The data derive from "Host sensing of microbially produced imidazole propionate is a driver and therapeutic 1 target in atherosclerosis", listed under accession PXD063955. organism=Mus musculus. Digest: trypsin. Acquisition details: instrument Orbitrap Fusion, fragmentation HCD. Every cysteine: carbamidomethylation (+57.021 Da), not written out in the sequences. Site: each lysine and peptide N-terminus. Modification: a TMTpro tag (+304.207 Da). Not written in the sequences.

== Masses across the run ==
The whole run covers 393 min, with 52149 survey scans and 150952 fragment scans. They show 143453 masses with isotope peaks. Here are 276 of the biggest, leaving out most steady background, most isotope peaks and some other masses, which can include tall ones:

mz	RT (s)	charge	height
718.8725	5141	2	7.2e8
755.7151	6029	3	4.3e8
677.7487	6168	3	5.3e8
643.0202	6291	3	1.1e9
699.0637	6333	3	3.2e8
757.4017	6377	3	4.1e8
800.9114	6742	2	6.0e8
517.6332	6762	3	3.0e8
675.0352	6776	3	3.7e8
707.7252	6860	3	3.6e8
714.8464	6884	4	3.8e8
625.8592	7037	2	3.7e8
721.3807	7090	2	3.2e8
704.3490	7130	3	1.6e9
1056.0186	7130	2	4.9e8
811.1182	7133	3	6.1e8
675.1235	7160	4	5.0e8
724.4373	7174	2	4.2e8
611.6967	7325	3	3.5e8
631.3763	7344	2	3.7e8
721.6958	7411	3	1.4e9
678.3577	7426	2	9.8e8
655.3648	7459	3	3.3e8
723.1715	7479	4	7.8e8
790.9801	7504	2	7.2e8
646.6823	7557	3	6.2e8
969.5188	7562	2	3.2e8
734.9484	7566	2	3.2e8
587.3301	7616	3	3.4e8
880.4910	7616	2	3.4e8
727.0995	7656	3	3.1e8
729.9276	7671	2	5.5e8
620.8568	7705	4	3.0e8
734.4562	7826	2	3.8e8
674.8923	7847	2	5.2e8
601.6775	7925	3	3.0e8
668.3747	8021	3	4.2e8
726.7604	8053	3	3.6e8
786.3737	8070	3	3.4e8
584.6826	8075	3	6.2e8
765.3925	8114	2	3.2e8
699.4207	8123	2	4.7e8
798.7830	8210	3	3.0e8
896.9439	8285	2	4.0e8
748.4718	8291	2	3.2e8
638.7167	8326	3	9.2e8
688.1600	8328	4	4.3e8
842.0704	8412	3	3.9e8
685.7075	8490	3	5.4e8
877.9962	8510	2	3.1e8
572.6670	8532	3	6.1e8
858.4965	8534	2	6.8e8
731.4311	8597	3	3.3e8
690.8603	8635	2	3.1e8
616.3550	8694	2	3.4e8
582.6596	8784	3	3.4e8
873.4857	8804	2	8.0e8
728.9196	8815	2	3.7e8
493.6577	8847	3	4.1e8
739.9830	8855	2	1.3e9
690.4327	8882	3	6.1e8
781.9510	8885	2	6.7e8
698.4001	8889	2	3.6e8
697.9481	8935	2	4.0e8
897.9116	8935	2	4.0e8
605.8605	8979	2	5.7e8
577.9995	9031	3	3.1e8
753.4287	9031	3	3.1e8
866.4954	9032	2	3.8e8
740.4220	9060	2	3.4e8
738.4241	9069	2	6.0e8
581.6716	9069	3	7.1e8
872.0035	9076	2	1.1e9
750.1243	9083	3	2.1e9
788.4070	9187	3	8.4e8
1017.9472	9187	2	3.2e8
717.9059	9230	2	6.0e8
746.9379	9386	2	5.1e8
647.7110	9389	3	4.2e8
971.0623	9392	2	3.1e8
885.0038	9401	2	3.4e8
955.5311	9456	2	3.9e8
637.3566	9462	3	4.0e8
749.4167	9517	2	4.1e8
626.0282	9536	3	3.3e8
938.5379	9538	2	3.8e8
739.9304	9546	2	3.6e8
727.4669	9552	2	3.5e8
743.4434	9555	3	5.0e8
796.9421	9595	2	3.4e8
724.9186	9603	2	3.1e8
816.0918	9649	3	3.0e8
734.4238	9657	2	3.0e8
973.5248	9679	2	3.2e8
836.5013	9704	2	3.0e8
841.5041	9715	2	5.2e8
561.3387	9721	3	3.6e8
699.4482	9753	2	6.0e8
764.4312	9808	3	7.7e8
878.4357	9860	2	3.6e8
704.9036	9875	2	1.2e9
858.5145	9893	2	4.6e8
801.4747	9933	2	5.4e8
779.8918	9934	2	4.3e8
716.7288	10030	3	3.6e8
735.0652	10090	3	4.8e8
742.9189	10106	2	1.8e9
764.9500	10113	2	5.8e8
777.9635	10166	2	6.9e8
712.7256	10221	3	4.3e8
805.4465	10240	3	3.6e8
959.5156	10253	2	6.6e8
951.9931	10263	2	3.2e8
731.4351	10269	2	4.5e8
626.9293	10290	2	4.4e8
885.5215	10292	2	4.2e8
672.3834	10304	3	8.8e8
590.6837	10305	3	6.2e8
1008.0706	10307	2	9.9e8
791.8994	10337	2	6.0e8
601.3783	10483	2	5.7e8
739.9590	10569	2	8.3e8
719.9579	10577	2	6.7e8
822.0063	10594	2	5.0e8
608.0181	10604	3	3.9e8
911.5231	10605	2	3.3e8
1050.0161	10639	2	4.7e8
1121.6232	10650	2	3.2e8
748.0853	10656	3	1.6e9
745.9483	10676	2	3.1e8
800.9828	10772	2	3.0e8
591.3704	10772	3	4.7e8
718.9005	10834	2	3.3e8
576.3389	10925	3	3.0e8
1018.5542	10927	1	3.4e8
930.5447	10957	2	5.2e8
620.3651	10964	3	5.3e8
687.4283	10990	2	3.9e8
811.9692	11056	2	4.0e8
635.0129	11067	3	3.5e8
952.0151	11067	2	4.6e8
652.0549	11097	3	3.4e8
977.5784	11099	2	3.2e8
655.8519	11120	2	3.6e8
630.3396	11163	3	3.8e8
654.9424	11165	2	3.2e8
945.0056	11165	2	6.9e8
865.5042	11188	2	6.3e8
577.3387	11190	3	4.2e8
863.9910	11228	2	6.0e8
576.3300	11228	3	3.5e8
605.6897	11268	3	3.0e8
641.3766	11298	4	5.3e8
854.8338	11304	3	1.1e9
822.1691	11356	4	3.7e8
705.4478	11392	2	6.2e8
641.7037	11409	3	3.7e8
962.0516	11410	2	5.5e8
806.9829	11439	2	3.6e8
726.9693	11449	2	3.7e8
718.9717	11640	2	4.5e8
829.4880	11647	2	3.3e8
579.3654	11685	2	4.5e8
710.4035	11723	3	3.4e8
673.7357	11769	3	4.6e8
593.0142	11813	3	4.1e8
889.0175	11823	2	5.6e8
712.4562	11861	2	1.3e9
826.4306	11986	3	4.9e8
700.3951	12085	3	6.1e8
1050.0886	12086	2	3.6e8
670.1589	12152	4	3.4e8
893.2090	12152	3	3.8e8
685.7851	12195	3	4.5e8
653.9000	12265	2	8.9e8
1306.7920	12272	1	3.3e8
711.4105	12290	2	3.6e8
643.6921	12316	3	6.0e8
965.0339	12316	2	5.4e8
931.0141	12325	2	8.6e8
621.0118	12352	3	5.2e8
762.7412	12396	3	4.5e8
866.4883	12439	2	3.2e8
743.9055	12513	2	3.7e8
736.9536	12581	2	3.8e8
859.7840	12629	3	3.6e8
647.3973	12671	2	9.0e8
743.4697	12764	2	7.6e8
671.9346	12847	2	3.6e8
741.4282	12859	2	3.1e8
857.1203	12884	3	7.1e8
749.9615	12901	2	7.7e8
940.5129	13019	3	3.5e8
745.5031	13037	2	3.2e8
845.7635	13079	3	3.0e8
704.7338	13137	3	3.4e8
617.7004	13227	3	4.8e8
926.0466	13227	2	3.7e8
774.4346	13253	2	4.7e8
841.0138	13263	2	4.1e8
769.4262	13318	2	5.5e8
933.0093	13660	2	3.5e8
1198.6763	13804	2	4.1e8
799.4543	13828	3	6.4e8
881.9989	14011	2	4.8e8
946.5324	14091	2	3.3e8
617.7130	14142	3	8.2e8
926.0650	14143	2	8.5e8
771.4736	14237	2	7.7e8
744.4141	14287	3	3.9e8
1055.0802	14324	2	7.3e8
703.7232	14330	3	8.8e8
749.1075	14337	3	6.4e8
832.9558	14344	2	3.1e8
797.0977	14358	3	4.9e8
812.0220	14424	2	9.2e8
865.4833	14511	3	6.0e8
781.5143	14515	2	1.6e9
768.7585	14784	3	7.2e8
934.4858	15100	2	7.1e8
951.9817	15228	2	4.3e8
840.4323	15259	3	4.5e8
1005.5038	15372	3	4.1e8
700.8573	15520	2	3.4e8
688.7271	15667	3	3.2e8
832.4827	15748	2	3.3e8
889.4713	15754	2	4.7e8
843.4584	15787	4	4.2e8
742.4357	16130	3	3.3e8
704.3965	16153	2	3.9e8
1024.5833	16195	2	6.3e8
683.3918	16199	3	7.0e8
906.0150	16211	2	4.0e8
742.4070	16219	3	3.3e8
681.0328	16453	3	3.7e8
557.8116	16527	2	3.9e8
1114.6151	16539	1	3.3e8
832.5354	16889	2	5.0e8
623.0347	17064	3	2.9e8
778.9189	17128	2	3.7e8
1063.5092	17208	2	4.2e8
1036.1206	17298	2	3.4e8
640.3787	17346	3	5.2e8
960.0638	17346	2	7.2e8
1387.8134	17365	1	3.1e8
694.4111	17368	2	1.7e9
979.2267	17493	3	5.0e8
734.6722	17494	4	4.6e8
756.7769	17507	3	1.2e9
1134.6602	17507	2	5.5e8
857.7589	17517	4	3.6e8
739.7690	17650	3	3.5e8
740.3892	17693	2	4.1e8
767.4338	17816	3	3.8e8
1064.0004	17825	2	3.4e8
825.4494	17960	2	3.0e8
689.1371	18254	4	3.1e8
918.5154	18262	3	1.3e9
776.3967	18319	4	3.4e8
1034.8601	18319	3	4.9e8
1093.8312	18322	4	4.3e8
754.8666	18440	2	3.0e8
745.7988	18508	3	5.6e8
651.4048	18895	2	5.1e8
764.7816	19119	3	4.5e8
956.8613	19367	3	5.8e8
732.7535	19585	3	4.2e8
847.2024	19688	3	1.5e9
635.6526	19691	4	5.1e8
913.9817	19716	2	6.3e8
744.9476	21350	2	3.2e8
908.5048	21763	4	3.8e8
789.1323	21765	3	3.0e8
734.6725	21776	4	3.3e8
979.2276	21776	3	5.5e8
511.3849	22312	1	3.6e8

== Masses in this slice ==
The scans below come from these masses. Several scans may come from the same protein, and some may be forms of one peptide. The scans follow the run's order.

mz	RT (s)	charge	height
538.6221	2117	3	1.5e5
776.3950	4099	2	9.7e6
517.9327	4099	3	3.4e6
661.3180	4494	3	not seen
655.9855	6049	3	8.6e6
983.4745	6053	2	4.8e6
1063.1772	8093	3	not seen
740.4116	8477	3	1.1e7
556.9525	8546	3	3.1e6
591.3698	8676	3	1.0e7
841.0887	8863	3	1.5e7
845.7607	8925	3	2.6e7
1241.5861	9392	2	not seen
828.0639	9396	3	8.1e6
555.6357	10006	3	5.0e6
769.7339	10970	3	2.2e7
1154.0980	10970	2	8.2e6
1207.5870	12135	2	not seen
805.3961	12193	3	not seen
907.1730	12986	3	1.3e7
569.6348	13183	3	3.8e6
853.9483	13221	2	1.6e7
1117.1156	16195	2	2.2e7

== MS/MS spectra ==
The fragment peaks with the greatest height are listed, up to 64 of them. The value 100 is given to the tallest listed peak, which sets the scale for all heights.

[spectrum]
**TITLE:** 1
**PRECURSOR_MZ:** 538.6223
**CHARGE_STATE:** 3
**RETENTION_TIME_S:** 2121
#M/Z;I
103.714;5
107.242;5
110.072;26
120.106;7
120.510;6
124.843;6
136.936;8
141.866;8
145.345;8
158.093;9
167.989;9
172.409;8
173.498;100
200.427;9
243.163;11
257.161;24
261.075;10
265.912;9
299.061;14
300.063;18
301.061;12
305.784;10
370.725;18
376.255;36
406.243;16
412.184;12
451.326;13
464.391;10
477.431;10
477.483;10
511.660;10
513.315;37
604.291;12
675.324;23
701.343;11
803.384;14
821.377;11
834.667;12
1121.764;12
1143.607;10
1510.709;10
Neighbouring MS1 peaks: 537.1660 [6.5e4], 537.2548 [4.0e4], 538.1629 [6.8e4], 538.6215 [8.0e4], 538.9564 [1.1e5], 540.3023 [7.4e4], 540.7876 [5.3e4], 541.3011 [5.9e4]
Sequences that fit:
1. AHLNAQAACTPR 99%
Fragment annotation:
mz,ion
110.072,H immonium
158.093,y1-NH3
257.161,b2^2
370.725,b4^2
376.255,b1
406.243,b5^2
513.315,b2
604.291,y5
675.324,y6
803.384,y7

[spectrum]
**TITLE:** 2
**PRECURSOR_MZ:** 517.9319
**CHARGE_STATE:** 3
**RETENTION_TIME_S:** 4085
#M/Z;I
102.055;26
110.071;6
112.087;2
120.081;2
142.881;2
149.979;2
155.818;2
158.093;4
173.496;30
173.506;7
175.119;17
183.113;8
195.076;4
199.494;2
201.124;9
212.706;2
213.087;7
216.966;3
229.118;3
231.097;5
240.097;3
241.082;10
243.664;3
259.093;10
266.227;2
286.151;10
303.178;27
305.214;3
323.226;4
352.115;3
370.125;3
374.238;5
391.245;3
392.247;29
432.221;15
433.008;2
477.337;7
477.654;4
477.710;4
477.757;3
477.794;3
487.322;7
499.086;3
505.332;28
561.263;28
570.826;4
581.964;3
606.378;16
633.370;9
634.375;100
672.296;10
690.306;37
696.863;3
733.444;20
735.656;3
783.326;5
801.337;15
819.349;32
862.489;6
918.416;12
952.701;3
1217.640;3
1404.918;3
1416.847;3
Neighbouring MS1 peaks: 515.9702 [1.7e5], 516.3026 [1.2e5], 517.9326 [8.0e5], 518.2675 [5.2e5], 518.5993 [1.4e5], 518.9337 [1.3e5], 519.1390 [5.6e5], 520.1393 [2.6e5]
Sequences that fit:
1. SLEVEEEEQR 99%
Fragment annotation:
mz,ion
102.055,E immonium
112.087,R-NH3 immonium
158.093,y1-NH3
175.119,y1
201.124,int. EV-CO
229.118,int. EV
231.097,int. EE-CO
241.082,int. EE-H2O
259.093,int. EE
286.151,y2-NH3
303.178,y2
305.214,tag ion
392.247,b1
432.221,y3
477.337,a2
487.322,b2-H2O
505.332,b2
561.263,y4
606.378,a3
634.375,b3
672.296,y5-H2O
690.306,y5
733.444,b4
801.337,y6-H2O
819.349,y6
862.489,b5
918.416,y7

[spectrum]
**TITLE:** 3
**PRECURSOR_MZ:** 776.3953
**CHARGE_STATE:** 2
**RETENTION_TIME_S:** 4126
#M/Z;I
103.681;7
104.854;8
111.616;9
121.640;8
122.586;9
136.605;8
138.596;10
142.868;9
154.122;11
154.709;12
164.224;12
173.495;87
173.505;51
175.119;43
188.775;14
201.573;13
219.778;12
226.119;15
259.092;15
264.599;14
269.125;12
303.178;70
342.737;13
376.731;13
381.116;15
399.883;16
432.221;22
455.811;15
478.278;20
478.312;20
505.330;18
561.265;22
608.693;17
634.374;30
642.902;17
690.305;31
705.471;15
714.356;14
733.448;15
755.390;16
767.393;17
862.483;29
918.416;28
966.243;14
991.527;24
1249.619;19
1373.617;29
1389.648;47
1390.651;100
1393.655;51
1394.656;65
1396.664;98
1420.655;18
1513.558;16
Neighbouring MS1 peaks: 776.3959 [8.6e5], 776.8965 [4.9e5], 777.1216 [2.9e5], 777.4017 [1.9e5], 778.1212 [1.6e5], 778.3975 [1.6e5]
The same neutral mass as scan 2, in a different charge state. Shared peaks include that scan's b4, b5, y1, y2, y3, y4, y5 and y7.
Sequences that fit:
1. SLEVEEEEQR 99%
Fragment annotation:
mz,ion
175.119,y1
303.178,y2
432.221,y3
505.330,b2
561.265,y4
634.374,b3
690.305,y5
733.448,b4
767.393,precursor-H2O^2
862.483,b5
918.416,y7
991.527,b6
1249.619,b8

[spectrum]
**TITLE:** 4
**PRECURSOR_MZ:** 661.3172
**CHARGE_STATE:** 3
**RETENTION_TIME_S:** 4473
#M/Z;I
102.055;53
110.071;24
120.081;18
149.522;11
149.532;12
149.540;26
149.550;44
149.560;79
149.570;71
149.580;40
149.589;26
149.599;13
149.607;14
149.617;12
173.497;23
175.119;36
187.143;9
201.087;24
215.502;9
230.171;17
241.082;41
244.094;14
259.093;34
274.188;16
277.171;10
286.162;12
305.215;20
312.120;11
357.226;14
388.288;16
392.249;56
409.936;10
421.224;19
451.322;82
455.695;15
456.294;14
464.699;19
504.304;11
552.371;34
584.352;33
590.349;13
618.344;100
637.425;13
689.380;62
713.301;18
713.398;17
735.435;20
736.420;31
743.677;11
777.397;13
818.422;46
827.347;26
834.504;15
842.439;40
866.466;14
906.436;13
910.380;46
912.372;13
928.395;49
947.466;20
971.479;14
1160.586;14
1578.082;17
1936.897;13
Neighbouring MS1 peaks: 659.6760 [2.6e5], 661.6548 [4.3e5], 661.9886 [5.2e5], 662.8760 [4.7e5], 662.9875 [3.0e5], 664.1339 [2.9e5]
Sequences that fit:
1. SPEAEEEEEQVM(ox)VR 99%
Fragment annotation:
mz,ion
102.055,E immonium
175.119,y1
274.188,y2
305.215,tag ion
357.226,y3-CH4SO
392.249,b1
421.224,y3
456.294,y4-CH4SO
584.352,y5-CH4SO
590.349,a3
618.344,b3
689.380,b4
713.398,y6-CH4SO
777.397,y6
818.422,b5
842.439,y7-CH4SO
906.436,y7
947.466,b6
971.479,y8-CH4SO

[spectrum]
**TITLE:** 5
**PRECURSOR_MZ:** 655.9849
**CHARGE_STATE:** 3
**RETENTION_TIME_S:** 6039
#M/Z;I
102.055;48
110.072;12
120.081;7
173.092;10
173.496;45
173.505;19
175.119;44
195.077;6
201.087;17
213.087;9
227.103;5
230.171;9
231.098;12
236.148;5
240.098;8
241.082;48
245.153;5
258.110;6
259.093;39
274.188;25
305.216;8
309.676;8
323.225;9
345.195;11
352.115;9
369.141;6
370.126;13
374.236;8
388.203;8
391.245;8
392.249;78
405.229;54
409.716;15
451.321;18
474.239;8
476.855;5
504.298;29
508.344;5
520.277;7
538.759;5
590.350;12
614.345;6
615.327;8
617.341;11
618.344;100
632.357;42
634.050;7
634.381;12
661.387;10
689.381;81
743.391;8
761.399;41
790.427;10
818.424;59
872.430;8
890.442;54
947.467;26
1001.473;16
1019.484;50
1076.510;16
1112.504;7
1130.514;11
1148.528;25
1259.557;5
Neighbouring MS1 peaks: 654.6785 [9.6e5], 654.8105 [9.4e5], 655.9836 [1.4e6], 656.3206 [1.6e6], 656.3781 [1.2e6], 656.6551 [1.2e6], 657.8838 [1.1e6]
Compared with scan 4, this peptide measures about 16.00 Da lighter. The peaks in common include that scan's b1, b3, b4, b5, b6, y1 and y2. Shifted by that mass: scan 4's y3 to 405.229, y6 to 761.399, y7 to 890.442.
Sequences that fit:
1. SPEAEEEEEQVMVR 99%
Fragment annotation:
mz,ion
102.055,E immonium
173.092,int. EA-CO
175.119,y1
201.087,int. EA
227.103,int. PE
231.098,int. EE-CO
240.098,int. EQ-H2O
241.082,int. EE-H2O
258.110,int. EQ
259.093,int. EE
274.188,y2
305.216,tag ion
388.203,y3-NH3
392.249,b1
405.229,y3
504.298,y4
590.350,a3
615.327,y5-NH3
618.344,b3
632.357,y5
661.387,a4
689.381,b4
743.391,y6-H2O
761.399,y6
790.427,a5
818.424,b5
872.430,y7-H2O
890.442,y7
947.467,b6
1001.473,y8-H2O
1019.484,y8
1076.510,b7
1130.514,y9-H2O
1148.528,y9
1259.557,y10-H2O

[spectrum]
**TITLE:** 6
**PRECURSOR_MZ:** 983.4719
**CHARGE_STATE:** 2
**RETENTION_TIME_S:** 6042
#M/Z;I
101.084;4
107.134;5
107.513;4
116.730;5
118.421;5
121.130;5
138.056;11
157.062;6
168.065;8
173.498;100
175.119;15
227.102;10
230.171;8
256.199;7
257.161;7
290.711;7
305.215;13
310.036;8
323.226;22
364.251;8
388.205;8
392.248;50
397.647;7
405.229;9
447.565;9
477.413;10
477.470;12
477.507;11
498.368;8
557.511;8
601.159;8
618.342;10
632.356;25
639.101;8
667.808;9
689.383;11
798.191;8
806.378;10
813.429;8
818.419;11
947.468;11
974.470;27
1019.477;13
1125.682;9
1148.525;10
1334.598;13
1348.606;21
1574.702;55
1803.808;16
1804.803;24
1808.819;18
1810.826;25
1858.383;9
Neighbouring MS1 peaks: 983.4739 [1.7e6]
The same neutral mass as scan 5, at another charge and at about the same time. Shared peaks include that scan's b4, b5, b6, y1, y3, y5, y8 and y9.
Sequences that fit:
1. SPEAEEEEEQVMVR 99%
Fragment annotation:
mz,ion
175.119,y1
227.102,int. PE
257.161,y2-NH3
305.215,tag ion
364.251,a1
388.205,y3-NH3
392.248,b1
405.229,y3
618.342,b3
632.356,y5
689.383,b4
818.419,b5
947.468,b6
974.470,precursor-H2O^2
1019.477,y8
1148.525,y9
1334.598,b9
1348.606,y11
1574.702,y13

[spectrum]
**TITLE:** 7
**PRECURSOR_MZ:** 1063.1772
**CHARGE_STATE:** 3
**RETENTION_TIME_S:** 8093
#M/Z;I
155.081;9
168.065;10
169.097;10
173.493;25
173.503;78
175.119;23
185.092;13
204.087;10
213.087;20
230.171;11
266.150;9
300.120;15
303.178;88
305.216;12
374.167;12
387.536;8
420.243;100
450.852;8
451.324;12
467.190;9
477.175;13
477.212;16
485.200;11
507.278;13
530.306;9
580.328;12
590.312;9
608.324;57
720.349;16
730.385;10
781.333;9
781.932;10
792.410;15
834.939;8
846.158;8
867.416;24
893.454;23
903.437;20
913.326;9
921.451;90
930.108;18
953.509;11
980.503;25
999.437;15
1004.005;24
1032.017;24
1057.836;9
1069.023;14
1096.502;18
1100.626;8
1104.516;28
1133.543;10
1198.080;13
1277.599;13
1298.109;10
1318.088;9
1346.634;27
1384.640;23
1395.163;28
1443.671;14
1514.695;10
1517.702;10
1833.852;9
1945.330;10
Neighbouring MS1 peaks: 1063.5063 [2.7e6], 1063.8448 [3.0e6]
Sequences that fit:
1. N(deam)GENFIPPENETQGSLRPPEEEDQR 90%
Fragment annotation:
mz,ion
175.119,y1
303.178,y2
305.216,tag ion
374.167,int. TQGS
420.243,b1
720.349,b4
867.416,b5
980.503,b6
999.437,y8
1104.516,y19^2
1384.640,y24^2

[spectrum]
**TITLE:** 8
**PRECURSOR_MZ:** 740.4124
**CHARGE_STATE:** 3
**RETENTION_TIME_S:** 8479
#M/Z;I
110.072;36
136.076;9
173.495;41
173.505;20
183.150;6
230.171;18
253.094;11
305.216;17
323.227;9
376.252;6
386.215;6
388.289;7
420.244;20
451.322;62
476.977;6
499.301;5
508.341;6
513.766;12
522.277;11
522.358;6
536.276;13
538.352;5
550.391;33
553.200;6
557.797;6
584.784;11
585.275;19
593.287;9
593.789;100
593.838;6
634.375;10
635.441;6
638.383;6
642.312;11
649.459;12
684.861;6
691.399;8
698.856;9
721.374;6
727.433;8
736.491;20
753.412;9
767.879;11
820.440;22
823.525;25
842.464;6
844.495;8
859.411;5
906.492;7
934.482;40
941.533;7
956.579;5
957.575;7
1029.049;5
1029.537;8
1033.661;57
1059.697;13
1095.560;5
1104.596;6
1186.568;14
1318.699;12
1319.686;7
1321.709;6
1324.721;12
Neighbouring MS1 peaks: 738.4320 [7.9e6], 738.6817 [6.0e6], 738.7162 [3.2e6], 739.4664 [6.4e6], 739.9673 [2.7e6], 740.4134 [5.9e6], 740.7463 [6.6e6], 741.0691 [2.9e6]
Sequences that fit:
1. SLEGENHDPLSSVVK 99%
Fragment annotation:
mz,ion
110.072,H immonium
253.094,int. HD
305.216,tag ion
451.322,y1
536.276,b7^2
550.391,y2
584.784,b8-H2O^2
585.275,b8-NH3^2
593.789,b8^2
634.375,b3
642.312,b9^2
649.459,y3
691.399,b4
698.856,b10^2
736.491,y4
820.440,b5
823.525,y5
906.492,a6
934.482,b6
1033.661,y7
1186.568,b8

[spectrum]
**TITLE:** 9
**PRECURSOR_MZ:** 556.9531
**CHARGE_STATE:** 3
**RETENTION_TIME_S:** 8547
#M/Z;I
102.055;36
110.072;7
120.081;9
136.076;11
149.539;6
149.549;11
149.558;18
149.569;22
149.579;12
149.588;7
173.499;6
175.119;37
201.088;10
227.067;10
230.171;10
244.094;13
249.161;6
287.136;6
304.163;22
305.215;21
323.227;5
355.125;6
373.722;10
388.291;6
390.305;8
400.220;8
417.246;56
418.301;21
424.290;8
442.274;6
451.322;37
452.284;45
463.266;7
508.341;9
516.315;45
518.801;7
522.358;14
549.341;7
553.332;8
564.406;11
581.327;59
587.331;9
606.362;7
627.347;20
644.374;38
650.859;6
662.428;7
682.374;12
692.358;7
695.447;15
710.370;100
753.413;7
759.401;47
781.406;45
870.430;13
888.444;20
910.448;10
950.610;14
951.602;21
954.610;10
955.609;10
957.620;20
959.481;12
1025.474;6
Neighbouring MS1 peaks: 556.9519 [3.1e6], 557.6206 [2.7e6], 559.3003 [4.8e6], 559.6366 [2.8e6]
Sequences that fit:
1. FEEAEDQVLER 99%
Fragment annotation:
mz,ion
102.055,E immonium
120.081,F immonium
175.119,y1
201.088,int. EA
244.094,int. DQ
287.136,y2-NH3
304.163,y2
305.215,tag ion
400.220,y3-NH3
417.246,y3
424.290,a1
452.284,b1
516.315,y4
553.332,a2
581.327,b2
627.347,y5-NH3
644.374,y5
682.374,a3
692.358,b3-H2O
710.370,b3
753.413,a4
759.401,y6
781.406,b4
870.430,y7-H2O
888.444,y7
910.448,b5
959.481,y8
1025.474,b6

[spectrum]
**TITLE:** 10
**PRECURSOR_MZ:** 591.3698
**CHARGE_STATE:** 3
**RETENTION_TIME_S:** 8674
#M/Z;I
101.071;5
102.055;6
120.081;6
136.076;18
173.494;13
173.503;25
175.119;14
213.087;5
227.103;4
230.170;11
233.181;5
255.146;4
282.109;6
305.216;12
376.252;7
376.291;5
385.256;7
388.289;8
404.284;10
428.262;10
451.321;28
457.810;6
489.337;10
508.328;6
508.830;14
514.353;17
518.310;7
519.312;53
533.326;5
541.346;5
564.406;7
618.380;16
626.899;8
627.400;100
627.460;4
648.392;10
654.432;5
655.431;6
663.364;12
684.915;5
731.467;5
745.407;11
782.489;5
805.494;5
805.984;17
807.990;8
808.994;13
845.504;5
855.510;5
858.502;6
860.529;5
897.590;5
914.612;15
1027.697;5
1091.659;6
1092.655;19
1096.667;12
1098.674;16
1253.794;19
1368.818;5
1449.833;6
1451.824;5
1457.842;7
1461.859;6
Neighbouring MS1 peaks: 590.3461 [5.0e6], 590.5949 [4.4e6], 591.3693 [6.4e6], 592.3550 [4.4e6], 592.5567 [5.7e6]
Sequences that fit:
1. VDPELPKPLR 99%
Fragment annotation:
mz,ion
102.055,E immonium
175.119,y1
305.216,tag ion
376.291,a1
385.256,y3
404.284,b1
457.810,y5^2
514.353,y6^2
519.312,b2
627.400,y8^2
684.915,y9^2
745.407,b4
897.590,y5-NH3
914.612,y5
1027.697,y6
1253.794,y8
1368.818,y9

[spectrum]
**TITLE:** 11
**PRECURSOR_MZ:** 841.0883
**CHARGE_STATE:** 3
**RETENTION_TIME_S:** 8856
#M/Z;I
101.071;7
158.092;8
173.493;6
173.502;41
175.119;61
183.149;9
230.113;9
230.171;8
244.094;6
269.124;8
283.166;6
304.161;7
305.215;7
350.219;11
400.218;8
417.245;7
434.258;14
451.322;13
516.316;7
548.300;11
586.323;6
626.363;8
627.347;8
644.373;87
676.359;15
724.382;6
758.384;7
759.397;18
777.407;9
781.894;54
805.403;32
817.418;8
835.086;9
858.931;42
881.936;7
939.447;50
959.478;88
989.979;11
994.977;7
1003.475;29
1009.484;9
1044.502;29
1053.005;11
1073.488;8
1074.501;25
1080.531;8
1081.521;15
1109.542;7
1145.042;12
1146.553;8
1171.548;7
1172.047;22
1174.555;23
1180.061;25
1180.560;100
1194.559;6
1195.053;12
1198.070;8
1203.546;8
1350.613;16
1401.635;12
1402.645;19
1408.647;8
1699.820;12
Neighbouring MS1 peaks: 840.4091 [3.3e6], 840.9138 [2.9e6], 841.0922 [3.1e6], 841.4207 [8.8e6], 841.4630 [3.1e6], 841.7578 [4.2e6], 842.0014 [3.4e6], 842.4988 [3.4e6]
Sequences that fit:
1. ENQEPLRFEDAEDQVLER 99%
Fragment annotation:
mz,ion
101.071,Q immonium
158.092,y1-NH3
175.119,y1
244.094,int. DQ
304.161,y2
305.215,tag ion
400.218,y3-NH3
417.245,y3
434.258,b1
516.316,y4
548.300,b2
586.323,b7^2
626.363,y5-H2O
627.347,y5-NH3
644.373,y5
676.359,b3
724.382,b9^2
758.384,int. PLRFED
759.397,y6
777.407,a4
781.894,b10^2
805.403,b4
817.418,b11^2
835.086,precursor-H2O^3
858.931,y14^2
881.936,b12^2
939.447,b13^2
959.478,y8
1003.475,b14^2
1044.502,y17^2
1053.005,b15^2
1074.501,y9
1109.542,b16^2
1203.546,y10
1350.613,y11
1699.820,y14-NH3

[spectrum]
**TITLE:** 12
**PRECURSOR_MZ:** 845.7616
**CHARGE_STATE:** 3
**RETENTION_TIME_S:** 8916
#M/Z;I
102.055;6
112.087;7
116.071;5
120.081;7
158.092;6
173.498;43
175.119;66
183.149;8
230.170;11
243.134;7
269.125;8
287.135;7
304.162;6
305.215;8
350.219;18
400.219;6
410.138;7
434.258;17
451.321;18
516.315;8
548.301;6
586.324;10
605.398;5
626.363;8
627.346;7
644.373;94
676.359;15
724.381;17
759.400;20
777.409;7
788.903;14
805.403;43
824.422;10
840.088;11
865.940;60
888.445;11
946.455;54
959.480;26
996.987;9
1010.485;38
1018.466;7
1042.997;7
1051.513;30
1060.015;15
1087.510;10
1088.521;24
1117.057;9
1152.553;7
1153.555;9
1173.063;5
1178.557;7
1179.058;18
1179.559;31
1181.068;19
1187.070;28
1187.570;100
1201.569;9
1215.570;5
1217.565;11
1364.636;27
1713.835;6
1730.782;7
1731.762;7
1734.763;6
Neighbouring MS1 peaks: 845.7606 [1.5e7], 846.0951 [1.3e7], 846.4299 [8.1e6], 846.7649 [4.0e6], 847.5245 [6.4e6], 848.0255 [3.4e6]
Compared with scan 9, the neutral mass is about 866.43 Da heavier. The peaks in common include scan 9's y1, y2, y4, y5, y6, y7 and y8.
Sequences that fit:
1. ENQEPLRFEEAEDQVLER 99%
Fragment annotation:
mz,ion
102.055,E immonium
112.087,R-NH3 immonium
120.081,F immonium
158.092,y1-NH3
175.119,y1
243.134,int. LE
287.135,y2-NH3
304.162,y2
305.215,tag ion
400.219,y3-NH3
434.258,b1
516.315,y4
548.301,b2
586.324,b7^2
626.363,y5-H2O
627.346,y5-NH3
644.373,y5
676.359,b3
724.381,b9^2
759.400,y6
777.409,a4
788.903,b10^2
805.403,b4
824.422,b11^2
840.088,precursor-NH3^3
865.940,y14^2
888.445,y7
946.455,b13^2
959.480,y8
1010.485,b14^2
1042.997,y17-NH3^2
1051.513,y17^2
1060.015,b15^2
1088.521,y9
1217.565,y10
1364.636,y11
1713.835,y14-NH3

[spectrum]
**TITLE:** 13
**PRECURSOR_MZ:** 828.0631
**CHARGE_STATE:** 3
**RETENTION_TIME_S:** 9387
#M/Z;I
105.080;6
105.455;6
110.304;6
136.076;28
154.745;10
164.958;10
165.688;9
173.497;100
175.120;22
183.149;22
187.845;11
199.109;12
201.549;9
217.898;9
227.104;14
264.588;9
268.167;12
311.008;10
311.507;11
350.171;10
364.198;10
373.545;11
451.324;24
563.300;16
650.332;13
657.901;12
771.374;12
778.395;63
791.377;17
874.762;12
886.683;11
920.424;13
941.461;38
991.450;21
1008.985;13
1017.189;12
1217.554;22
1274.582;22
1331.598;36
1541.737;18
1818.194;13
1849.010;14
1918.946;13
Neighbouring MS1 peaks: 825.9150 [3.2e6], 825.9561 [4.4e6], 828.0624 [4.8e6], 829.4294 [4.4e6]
Sequences that fit:
1. EESQYPLGGPEAEDQMLER 99%
Fragment annotation:
mz,ion
136.076,Y immonium
175.120,y1
199.109,int. PE-CO
227.104,int. PE
268.167,int. PLG
563.300,b2
650.332,b3
771.374,y14^2
778.395,b4
791.377,y6
920.424,y7
941.461,b5
991.450,y8
1217.554,y10
1274.582,y11
1331.598,y12
1541.737,y14

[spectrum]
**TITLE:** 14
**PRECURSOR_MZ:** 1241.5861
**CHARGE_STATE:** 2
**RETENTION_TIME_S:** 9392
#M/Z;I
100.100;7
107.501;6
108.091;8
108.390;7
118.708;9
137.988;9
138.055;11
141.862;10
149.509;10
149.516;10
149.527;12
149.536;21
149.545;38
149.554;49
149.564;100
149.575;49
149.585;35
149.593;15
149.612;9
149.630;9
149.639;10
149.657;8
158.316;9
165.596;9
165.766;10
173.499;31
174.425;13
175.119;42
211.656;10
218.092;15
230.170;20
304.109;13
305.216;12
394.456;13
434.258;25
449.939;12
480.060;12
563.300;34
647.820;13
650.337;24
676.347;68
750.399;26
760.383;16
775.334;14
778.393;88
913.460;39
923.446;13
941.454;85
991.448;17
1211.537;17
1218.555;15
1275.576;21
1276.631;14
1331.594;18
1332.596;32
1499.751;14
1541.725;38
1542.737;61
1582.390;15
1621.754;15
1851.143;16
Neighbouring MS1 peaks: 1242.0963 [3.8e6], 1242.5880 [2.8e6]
The same neutral mass as scan 13, in a different charge state and at about the same time. Recurring here: that scan's b2, b3, b4, b5, y1, y8, y12 and y14.
Sequences that fit:
1. EESQYPLGGPEAEDQMLER 99%
Fragment annotation:
mz,ion
175.119,y1
305.216,tag ion
434.258,b1
563.300,b2
650.337,b3
676.347,y5
750.399,a4
760.383,b4-H2O
778.393,b4
913.460,a5
923.446,b5-H2O
941.454,b5
991.448,y8
1331.594,y12
1541.725,y14
1542.737,y14 isotope

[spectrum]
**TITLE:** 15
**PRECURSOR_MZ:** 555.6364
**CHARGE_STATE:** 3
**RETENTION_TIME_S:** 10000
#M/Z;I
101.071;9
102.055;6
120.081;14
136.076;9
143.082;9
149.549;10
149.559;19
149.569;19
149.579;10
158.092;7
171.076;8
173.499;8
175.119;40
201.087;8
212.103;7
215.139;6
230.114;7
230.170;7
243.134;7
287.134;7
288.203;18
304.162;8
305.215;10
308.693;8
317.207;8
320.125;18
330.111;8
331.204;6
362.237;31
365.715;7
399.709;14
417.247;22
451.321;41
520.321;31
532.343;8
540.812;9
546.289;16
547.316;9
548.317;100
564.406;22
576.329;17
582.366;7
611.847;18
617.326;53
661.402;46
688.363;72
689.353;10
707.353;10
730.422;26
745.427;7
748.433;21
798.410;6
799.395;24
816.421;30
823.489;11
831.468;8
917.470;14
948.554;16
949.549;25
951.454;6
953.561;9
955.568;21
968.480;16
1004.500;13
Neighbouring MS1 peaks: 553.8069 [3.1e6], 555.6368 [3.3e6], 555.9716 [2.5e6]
Sequences that fit:
1. GWLSTQAAELER 99%
Fragment annotation:
mz,ion
101.071,Q immonium
102.055,E immonium
143.082,int. AA
158.092,y1-NH3
175.119,y1
201.087,int. AE
212.103,int. TQ-H2O
215.139,int. EL-CO
230.114,int. TQ
243.134,int. EL
287.134,y2-NH3
304.162,y2
305.215,tag ion
362.237,b1
399.709,y7-H2O^2
417.247,y3
520.321,a2
546.289,y4
548.317,b2
617.326,y5
661.402,b3
688.363,y6
730.422,b4-H2O
748.433,b4
798.410,y7-H2O
799.395,y7-NH3
816.421,y7
831.468,b5-H2O
917.470,y8
1004.500,y9

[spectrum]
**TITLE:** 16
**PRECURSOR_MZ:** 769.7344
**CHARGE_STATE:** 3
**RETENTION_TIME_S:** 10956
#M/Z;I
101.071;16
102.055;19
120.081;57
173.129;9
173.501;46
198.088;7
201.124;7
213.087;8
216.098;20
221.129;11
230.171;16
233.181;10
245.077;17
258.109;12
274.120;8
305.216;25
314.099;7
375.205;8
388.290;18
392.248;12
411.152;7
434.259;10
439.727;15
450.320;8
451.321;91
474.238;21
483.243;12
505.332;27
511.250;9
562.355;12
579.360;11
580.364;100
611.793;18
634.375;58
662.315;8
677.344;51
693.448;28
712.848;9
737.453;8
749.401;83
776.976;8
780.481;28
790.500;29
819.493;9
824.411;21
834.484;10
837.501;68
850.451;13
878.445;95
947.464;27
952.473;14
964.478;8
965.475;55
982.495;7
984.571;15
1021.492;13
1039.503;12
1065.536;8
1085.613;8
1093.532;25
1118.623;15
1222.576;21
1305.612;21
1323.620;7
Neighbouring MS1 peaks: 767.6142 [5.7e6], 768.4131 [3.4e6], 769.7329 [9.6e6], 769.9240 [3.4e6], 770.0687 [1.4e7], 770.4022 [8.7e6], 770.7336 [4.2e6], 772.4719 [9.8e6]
Sequences that fit:
1. SLEDESQETFGSLEK 99%
Fragment annotation:
mz,ion
101.071,Q immonium
102.055,E immonium
120.081,F immonium
173.129,int. SL-CO
198.088,int. SQ-H2O
201.124,int. SL
216.098,int. SQ
245.077,int. ED
258.109,int. QE
305.216,tag ion
392.248,b1
451.321,y1
505.332,b2
562.355,y2-H2O
580.364,y2
634.375,b3
693.448,y3
749.401,b4
780.481,y4
819.493,y5-H2O
837.501,y5
850.451,a5
878.445,b5
947.464,b6-H2O
965.475,b6
984.571,y6
1065.536,a7
1085.613,y7
1093.532,b7
1222.576,b8
1305.612,b9-H2O
1323.620,b9

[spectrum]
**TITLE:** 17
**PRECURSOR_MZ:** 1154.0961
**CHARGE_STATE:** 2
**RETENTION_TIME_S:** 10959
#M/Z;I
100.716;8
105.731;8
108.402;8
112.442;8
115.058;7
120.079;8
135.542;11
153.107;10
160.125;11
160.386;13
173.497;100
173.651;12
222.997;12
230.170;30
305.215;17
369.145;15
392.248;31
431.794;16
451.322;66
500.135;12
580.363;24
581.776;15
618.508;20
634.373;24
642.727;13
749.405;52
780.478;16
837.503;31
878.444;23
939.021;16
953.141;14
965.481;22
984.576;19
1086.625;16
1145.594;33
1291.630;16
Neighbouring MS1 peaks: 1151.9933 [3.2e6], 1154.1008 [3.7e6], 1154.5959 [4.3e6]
Same neutral mass as scan 16, in a different charge state and at about the same time. The peaks in common include that scan's b4, b5, b6, y1, y2, y4, y5 and y6.
Sequences that fit:
1. SLEDESQETFGSLEK 99%
Fragment annotation:
mz,ion
120.079,F immonium
305.215,tag ion
392.248,b1
451.322,y1
580.363,y2
634.373,b3
749.405,b4
780.478,y4
837.503,y5
878.444,b5
965.481,b6
984.576,y6
1145.594,precursor-NH3^2

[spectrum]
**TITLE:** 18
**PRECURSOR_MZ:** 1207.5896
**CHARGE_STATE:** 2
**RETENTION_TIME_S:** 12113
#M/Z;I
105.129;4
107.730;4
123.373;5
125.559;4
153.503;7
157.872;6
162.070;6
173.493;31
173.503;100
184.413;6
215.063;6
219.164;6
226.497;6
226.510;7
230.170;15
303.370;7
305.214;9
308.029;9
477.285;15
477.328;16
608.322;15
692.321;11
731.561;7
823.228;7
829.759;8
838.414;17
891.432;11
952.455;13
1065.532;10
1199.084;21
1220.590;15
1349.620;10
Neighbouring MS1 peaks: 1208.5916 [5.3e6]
Sequences that fit:
1. SSETENIESLETVGECLGR 90%
Fragment annotation:
mz,ion
305.214,tag ion
608.322,b3
838.414,b5
891.432,y8
952.455,b6
1065.532,b7
1199.084,precursor-NH3^2
1220.590,y11
1349.620,y12

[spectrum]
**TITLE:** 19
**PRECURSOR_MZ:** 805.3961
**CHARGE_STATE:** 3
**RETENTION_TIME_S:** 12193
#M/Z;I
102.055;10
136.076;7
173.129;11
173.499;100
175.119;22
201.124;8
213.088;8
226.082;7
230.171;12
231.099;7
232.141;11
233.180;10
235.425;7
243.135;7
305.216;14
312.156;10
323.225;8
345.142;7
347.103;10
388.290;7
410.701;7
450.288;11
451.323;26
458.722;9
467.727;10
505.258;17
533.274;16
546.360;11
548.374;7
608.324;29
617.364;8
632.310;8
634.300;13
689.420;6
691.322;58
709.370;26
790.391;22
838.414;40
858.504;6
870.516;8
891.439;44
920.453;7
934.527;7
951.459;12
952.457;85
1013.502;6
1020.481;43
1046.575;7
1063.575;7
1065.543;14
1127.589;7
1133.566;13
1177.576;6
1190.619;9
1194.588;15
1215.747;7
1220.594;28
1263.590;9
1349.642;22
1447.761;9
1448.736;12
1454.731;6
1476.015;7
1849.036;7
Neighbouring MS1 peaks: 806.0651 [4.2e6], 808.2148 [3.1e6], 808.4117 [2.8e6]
Same neutral mass as scan 18, in a different charge state. Recurring here: scan 18's b3, b5, b6, b7, y8, y11 and y12.
Sequences that fit:
1. SSETENIESLETVGECLGR 99%
Fragment annotation:
mz,ion
102.055,E immonium
173.129,int. SL-CO
175.119,y1
201.124,int. SL
213.088,int. ET-H2O
231.099,int. ET
232.141,y2
243.135,int. IE
305.216,tag ion
345.142,int. TEN
347.103,int. GEC
505.258,y4
608.324,b3
634.300,y5
691.322,y6
709.370,b4
790.391,y7
838.414,b5
891.439,y8
952.457,b6
1020.481,y9
1065.543,b7
1133.566,y10
1194.588,b8
1220.594,y11
1349.642,y12

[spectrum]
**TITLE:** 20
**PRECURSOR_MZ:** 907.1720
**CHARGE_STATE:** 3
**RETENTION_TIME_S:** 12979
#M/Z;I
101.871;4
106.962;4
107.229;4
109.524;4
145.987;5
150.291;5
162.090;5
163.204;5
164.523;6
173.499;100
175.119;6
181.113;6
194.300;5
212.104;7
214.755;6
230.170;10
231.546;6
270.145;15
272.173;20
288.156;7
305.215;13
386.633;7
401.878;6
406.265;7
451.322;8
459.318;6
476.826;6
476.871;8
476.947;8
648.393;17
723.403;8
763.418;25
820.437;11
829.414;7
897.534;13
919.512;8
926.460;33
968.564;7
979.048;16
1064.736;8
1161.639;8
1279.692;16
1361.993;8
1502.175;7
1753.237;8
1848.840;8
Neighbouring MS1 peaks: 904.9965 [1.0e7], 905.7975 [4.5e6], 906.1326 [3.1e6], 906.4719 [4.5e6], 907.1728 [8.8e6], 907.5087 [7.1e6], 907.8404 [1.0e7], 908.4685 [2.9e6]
Sequences that fit:
1. TLEN(deam)GVLELSKPLGEEEPR 99%
Fragment annotation:
mz,ion
175.119,y1
272.173,y2
305.215,tag ion
406.265,b1
648.393,b3
723.403,y10^2
763.418,b4
820.437,b5
829.414,y7
897.534,b11^2
919.512,b6
926.460,y8
979.048,y15^2
1161.639,b8

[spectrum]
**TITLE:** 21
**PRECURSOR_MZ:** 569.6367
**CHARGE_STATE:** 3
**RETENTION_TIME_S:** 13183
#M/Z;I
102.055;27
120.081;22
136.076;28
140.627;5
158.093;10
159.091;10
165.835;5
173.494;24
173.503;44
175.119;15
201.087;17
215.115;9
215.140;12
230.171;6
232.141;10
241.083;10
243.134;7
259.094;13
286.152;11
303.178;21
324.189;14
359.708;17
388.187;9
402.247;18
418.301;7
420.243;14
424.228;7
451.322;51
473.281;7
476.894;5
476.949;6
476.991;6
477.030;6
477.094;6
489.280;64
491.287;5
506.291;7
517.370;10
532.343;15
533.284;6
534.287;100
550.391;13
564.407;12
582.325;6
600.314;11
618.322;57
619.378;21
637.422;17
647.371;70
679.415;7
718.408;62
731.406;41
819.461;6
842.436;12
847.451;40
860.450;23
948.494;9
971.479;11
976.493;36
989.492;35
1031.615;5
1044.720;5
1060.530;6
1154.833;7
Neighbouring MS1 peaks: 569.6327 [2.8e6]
Sequences that fit:
1. DNLAEELESVAGR 99%
Fragment annotation:
mz,ion
102.055,E immonium
158.093,y1-NH3
175.119,y1
201.087,int. AE
215.115,y2-NH3
215.140,int. EL-CO
232.141,y2
241.083,int. EE-H2O
243.134,int. EL
259.094,int. EE
286.152,y3-NH3
303.178,y3
402.247,y4
420.243,b1
489.280,y5
506.291,a2
534.287,b2
600.314,y6-H2O
618.322,y6
619.378,a3
647.371,b3
718.408,b4
731.406,y7
842.436,y8-H2O
847.451,b5
860.450,y8
948.494,a6
971.479,y9-H2O
976.493,b6
989.492,y9
1060.530,y10

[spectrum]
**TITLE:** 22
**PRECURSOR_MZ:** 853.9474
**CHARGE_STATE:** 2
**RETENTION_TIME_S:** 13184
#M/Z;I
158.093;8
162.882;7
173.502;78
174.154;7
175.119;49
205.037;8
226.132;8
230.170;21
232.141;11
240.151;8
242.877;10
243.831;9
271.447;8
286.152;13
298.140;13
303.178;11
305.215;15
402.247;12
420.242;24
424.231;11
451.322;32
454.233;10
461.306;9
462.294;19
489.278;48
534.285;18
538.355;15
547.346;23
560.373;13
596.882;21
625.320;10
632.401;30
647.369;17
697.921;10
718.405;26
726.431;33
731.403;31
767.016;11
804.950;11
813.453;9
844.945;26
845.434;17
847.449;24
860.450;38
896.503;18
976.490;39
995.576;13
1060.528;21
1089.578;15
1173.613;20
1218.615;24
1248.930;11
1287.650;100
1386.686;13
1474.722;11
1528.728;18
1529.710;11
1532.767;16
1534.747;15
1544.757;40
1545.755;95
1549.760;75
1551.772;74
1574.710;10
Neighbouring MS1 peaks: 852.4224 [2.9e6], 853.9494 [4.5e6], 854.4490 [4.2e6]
The same neutral mass as scan 21, in a different charge state and at about the same time. Shared peaks include scan 21's y1, y2, y3, y4, y5, y7, y8 and y10.
Sequences that fit:
1. DNLAEELESVAGR 99%
Fragment annotation:
mz,ion
158.093,y1-NH3
175.119,y1
232.141,y2
286.152,y3-NH3
303.178,y3
305.215,tag ion
402.247,y4
420.242,b1
489.278,y5
534.285,b2
647.369,b3
718.405,b4
731.403,y7
844.945,precursor-H2O^2
845.434,precursor-NH3^2
847.449,b5
860.450,y8
976.490,b6
1060.528,y10
1089.578,b7
1173.613,y11
1218.615,b8
1287.650,y12
1532.767,b12

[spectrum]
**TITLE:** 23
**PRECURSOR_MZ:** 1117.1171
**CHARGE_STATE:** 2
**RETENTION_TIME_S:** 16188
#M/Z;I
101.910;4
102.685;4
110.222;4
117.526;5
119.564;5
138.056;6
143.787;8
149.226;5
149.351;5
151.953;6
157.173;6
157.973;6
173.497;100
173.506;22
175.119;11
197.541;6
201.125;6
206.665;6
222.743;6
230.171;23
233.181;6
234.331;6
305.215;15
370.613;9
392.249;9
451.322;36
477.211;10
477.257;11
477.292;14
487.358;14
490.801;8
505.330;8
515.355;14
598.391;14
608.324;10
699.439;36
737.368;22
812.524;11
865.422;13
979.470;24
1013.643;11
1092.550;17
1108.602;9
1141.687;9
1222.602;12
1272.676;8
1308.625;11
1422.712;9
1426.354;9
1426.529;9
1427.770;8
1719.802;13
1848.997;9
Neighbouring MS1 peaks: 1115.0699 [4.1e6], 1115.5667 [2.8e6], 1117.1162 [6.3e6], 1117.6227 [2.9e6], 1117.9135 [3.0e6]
Sequences that fit:
1. SSEEQNLESLITFK 99%
Fragment annotation:
mz,ion
305.215,tag ion
392.249,b1
451.322,y1
598.391,y2
608.324,b3
699.439,y3
737.368,b4
812.524,y4
865.422,b5
979.470,b6
1092.550,b7
1108.602,precursor-NH3^2
1141.687,y7
1308.625,b9

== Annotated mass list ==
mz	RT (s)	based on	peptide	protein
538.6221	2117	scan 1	AHLNAQAACTPR	Nes
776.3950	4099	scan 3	SLEVEEEEQR	Nes
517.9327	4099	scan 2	SLEVEEEEQR	Nes
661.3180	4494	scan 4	SPEAEEEEEQVM(ox)VR	Nes
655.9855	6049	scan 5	SPEAEEEEEQVMVR	Nes
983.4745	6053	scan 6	SPEAEEEEEQVMVR	Nes
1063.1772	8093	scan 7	N(deam)GENFIPPENETQGSLRPPEEEDQR	Nes
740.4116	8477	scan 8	SLEGENHDPLSSVVK	Nes
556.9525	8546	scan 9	FEEAEDQVLER	Nes
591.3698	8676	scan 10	VDPELPKPLR	Nes
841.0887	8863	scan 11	ENQEPLRFEDAEDQVLER	Nes
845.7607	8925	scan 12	ENQEPLRFEEAEDQVLER	Nes
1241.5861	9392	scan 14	EESQYPLGGPEAEDQMLER	Nes
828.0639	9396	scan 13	EESQYPLGGPEAEDQMLER	Nes
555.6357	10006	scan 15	GWLSTQAAELER	Nes
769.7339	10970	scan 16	SLEDESQETFGSLEK	Nes
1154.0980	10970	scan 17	SLEDESQETFGSLEK	Nes
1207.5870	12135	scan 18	SSETENIESLETVGECLGR	Nes
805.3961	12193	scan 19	SSETENIESLETVGECLGR	Nes
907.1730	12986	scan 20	TLEN(deam)GVLELSKPLGEEEPR	Nes
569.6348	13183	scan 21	DNLAEELESVAGR	Nes
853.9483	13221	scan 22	DNLAEELESVAGR	Nes
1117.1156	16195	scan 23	SSEEQNLESLITFK	Nes

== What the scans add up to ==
- Scans 1, 2, 3, 4, 5, 6, 7, 8, 9, 10, 11, 12, 13, 14, 15, 16, 17, 18, 19, 20, 21, 22 and 23: 16 peptides of Nestin (Nes, Q6P5H2). These scans cover residues 82-94, 124-135, 149-160, 597-615, 644-676, 702-719, 746-763, 862-871, 924-948, 963-991, 1010-1024, 1067-1076 and 1106-1124 of its 1864 residues.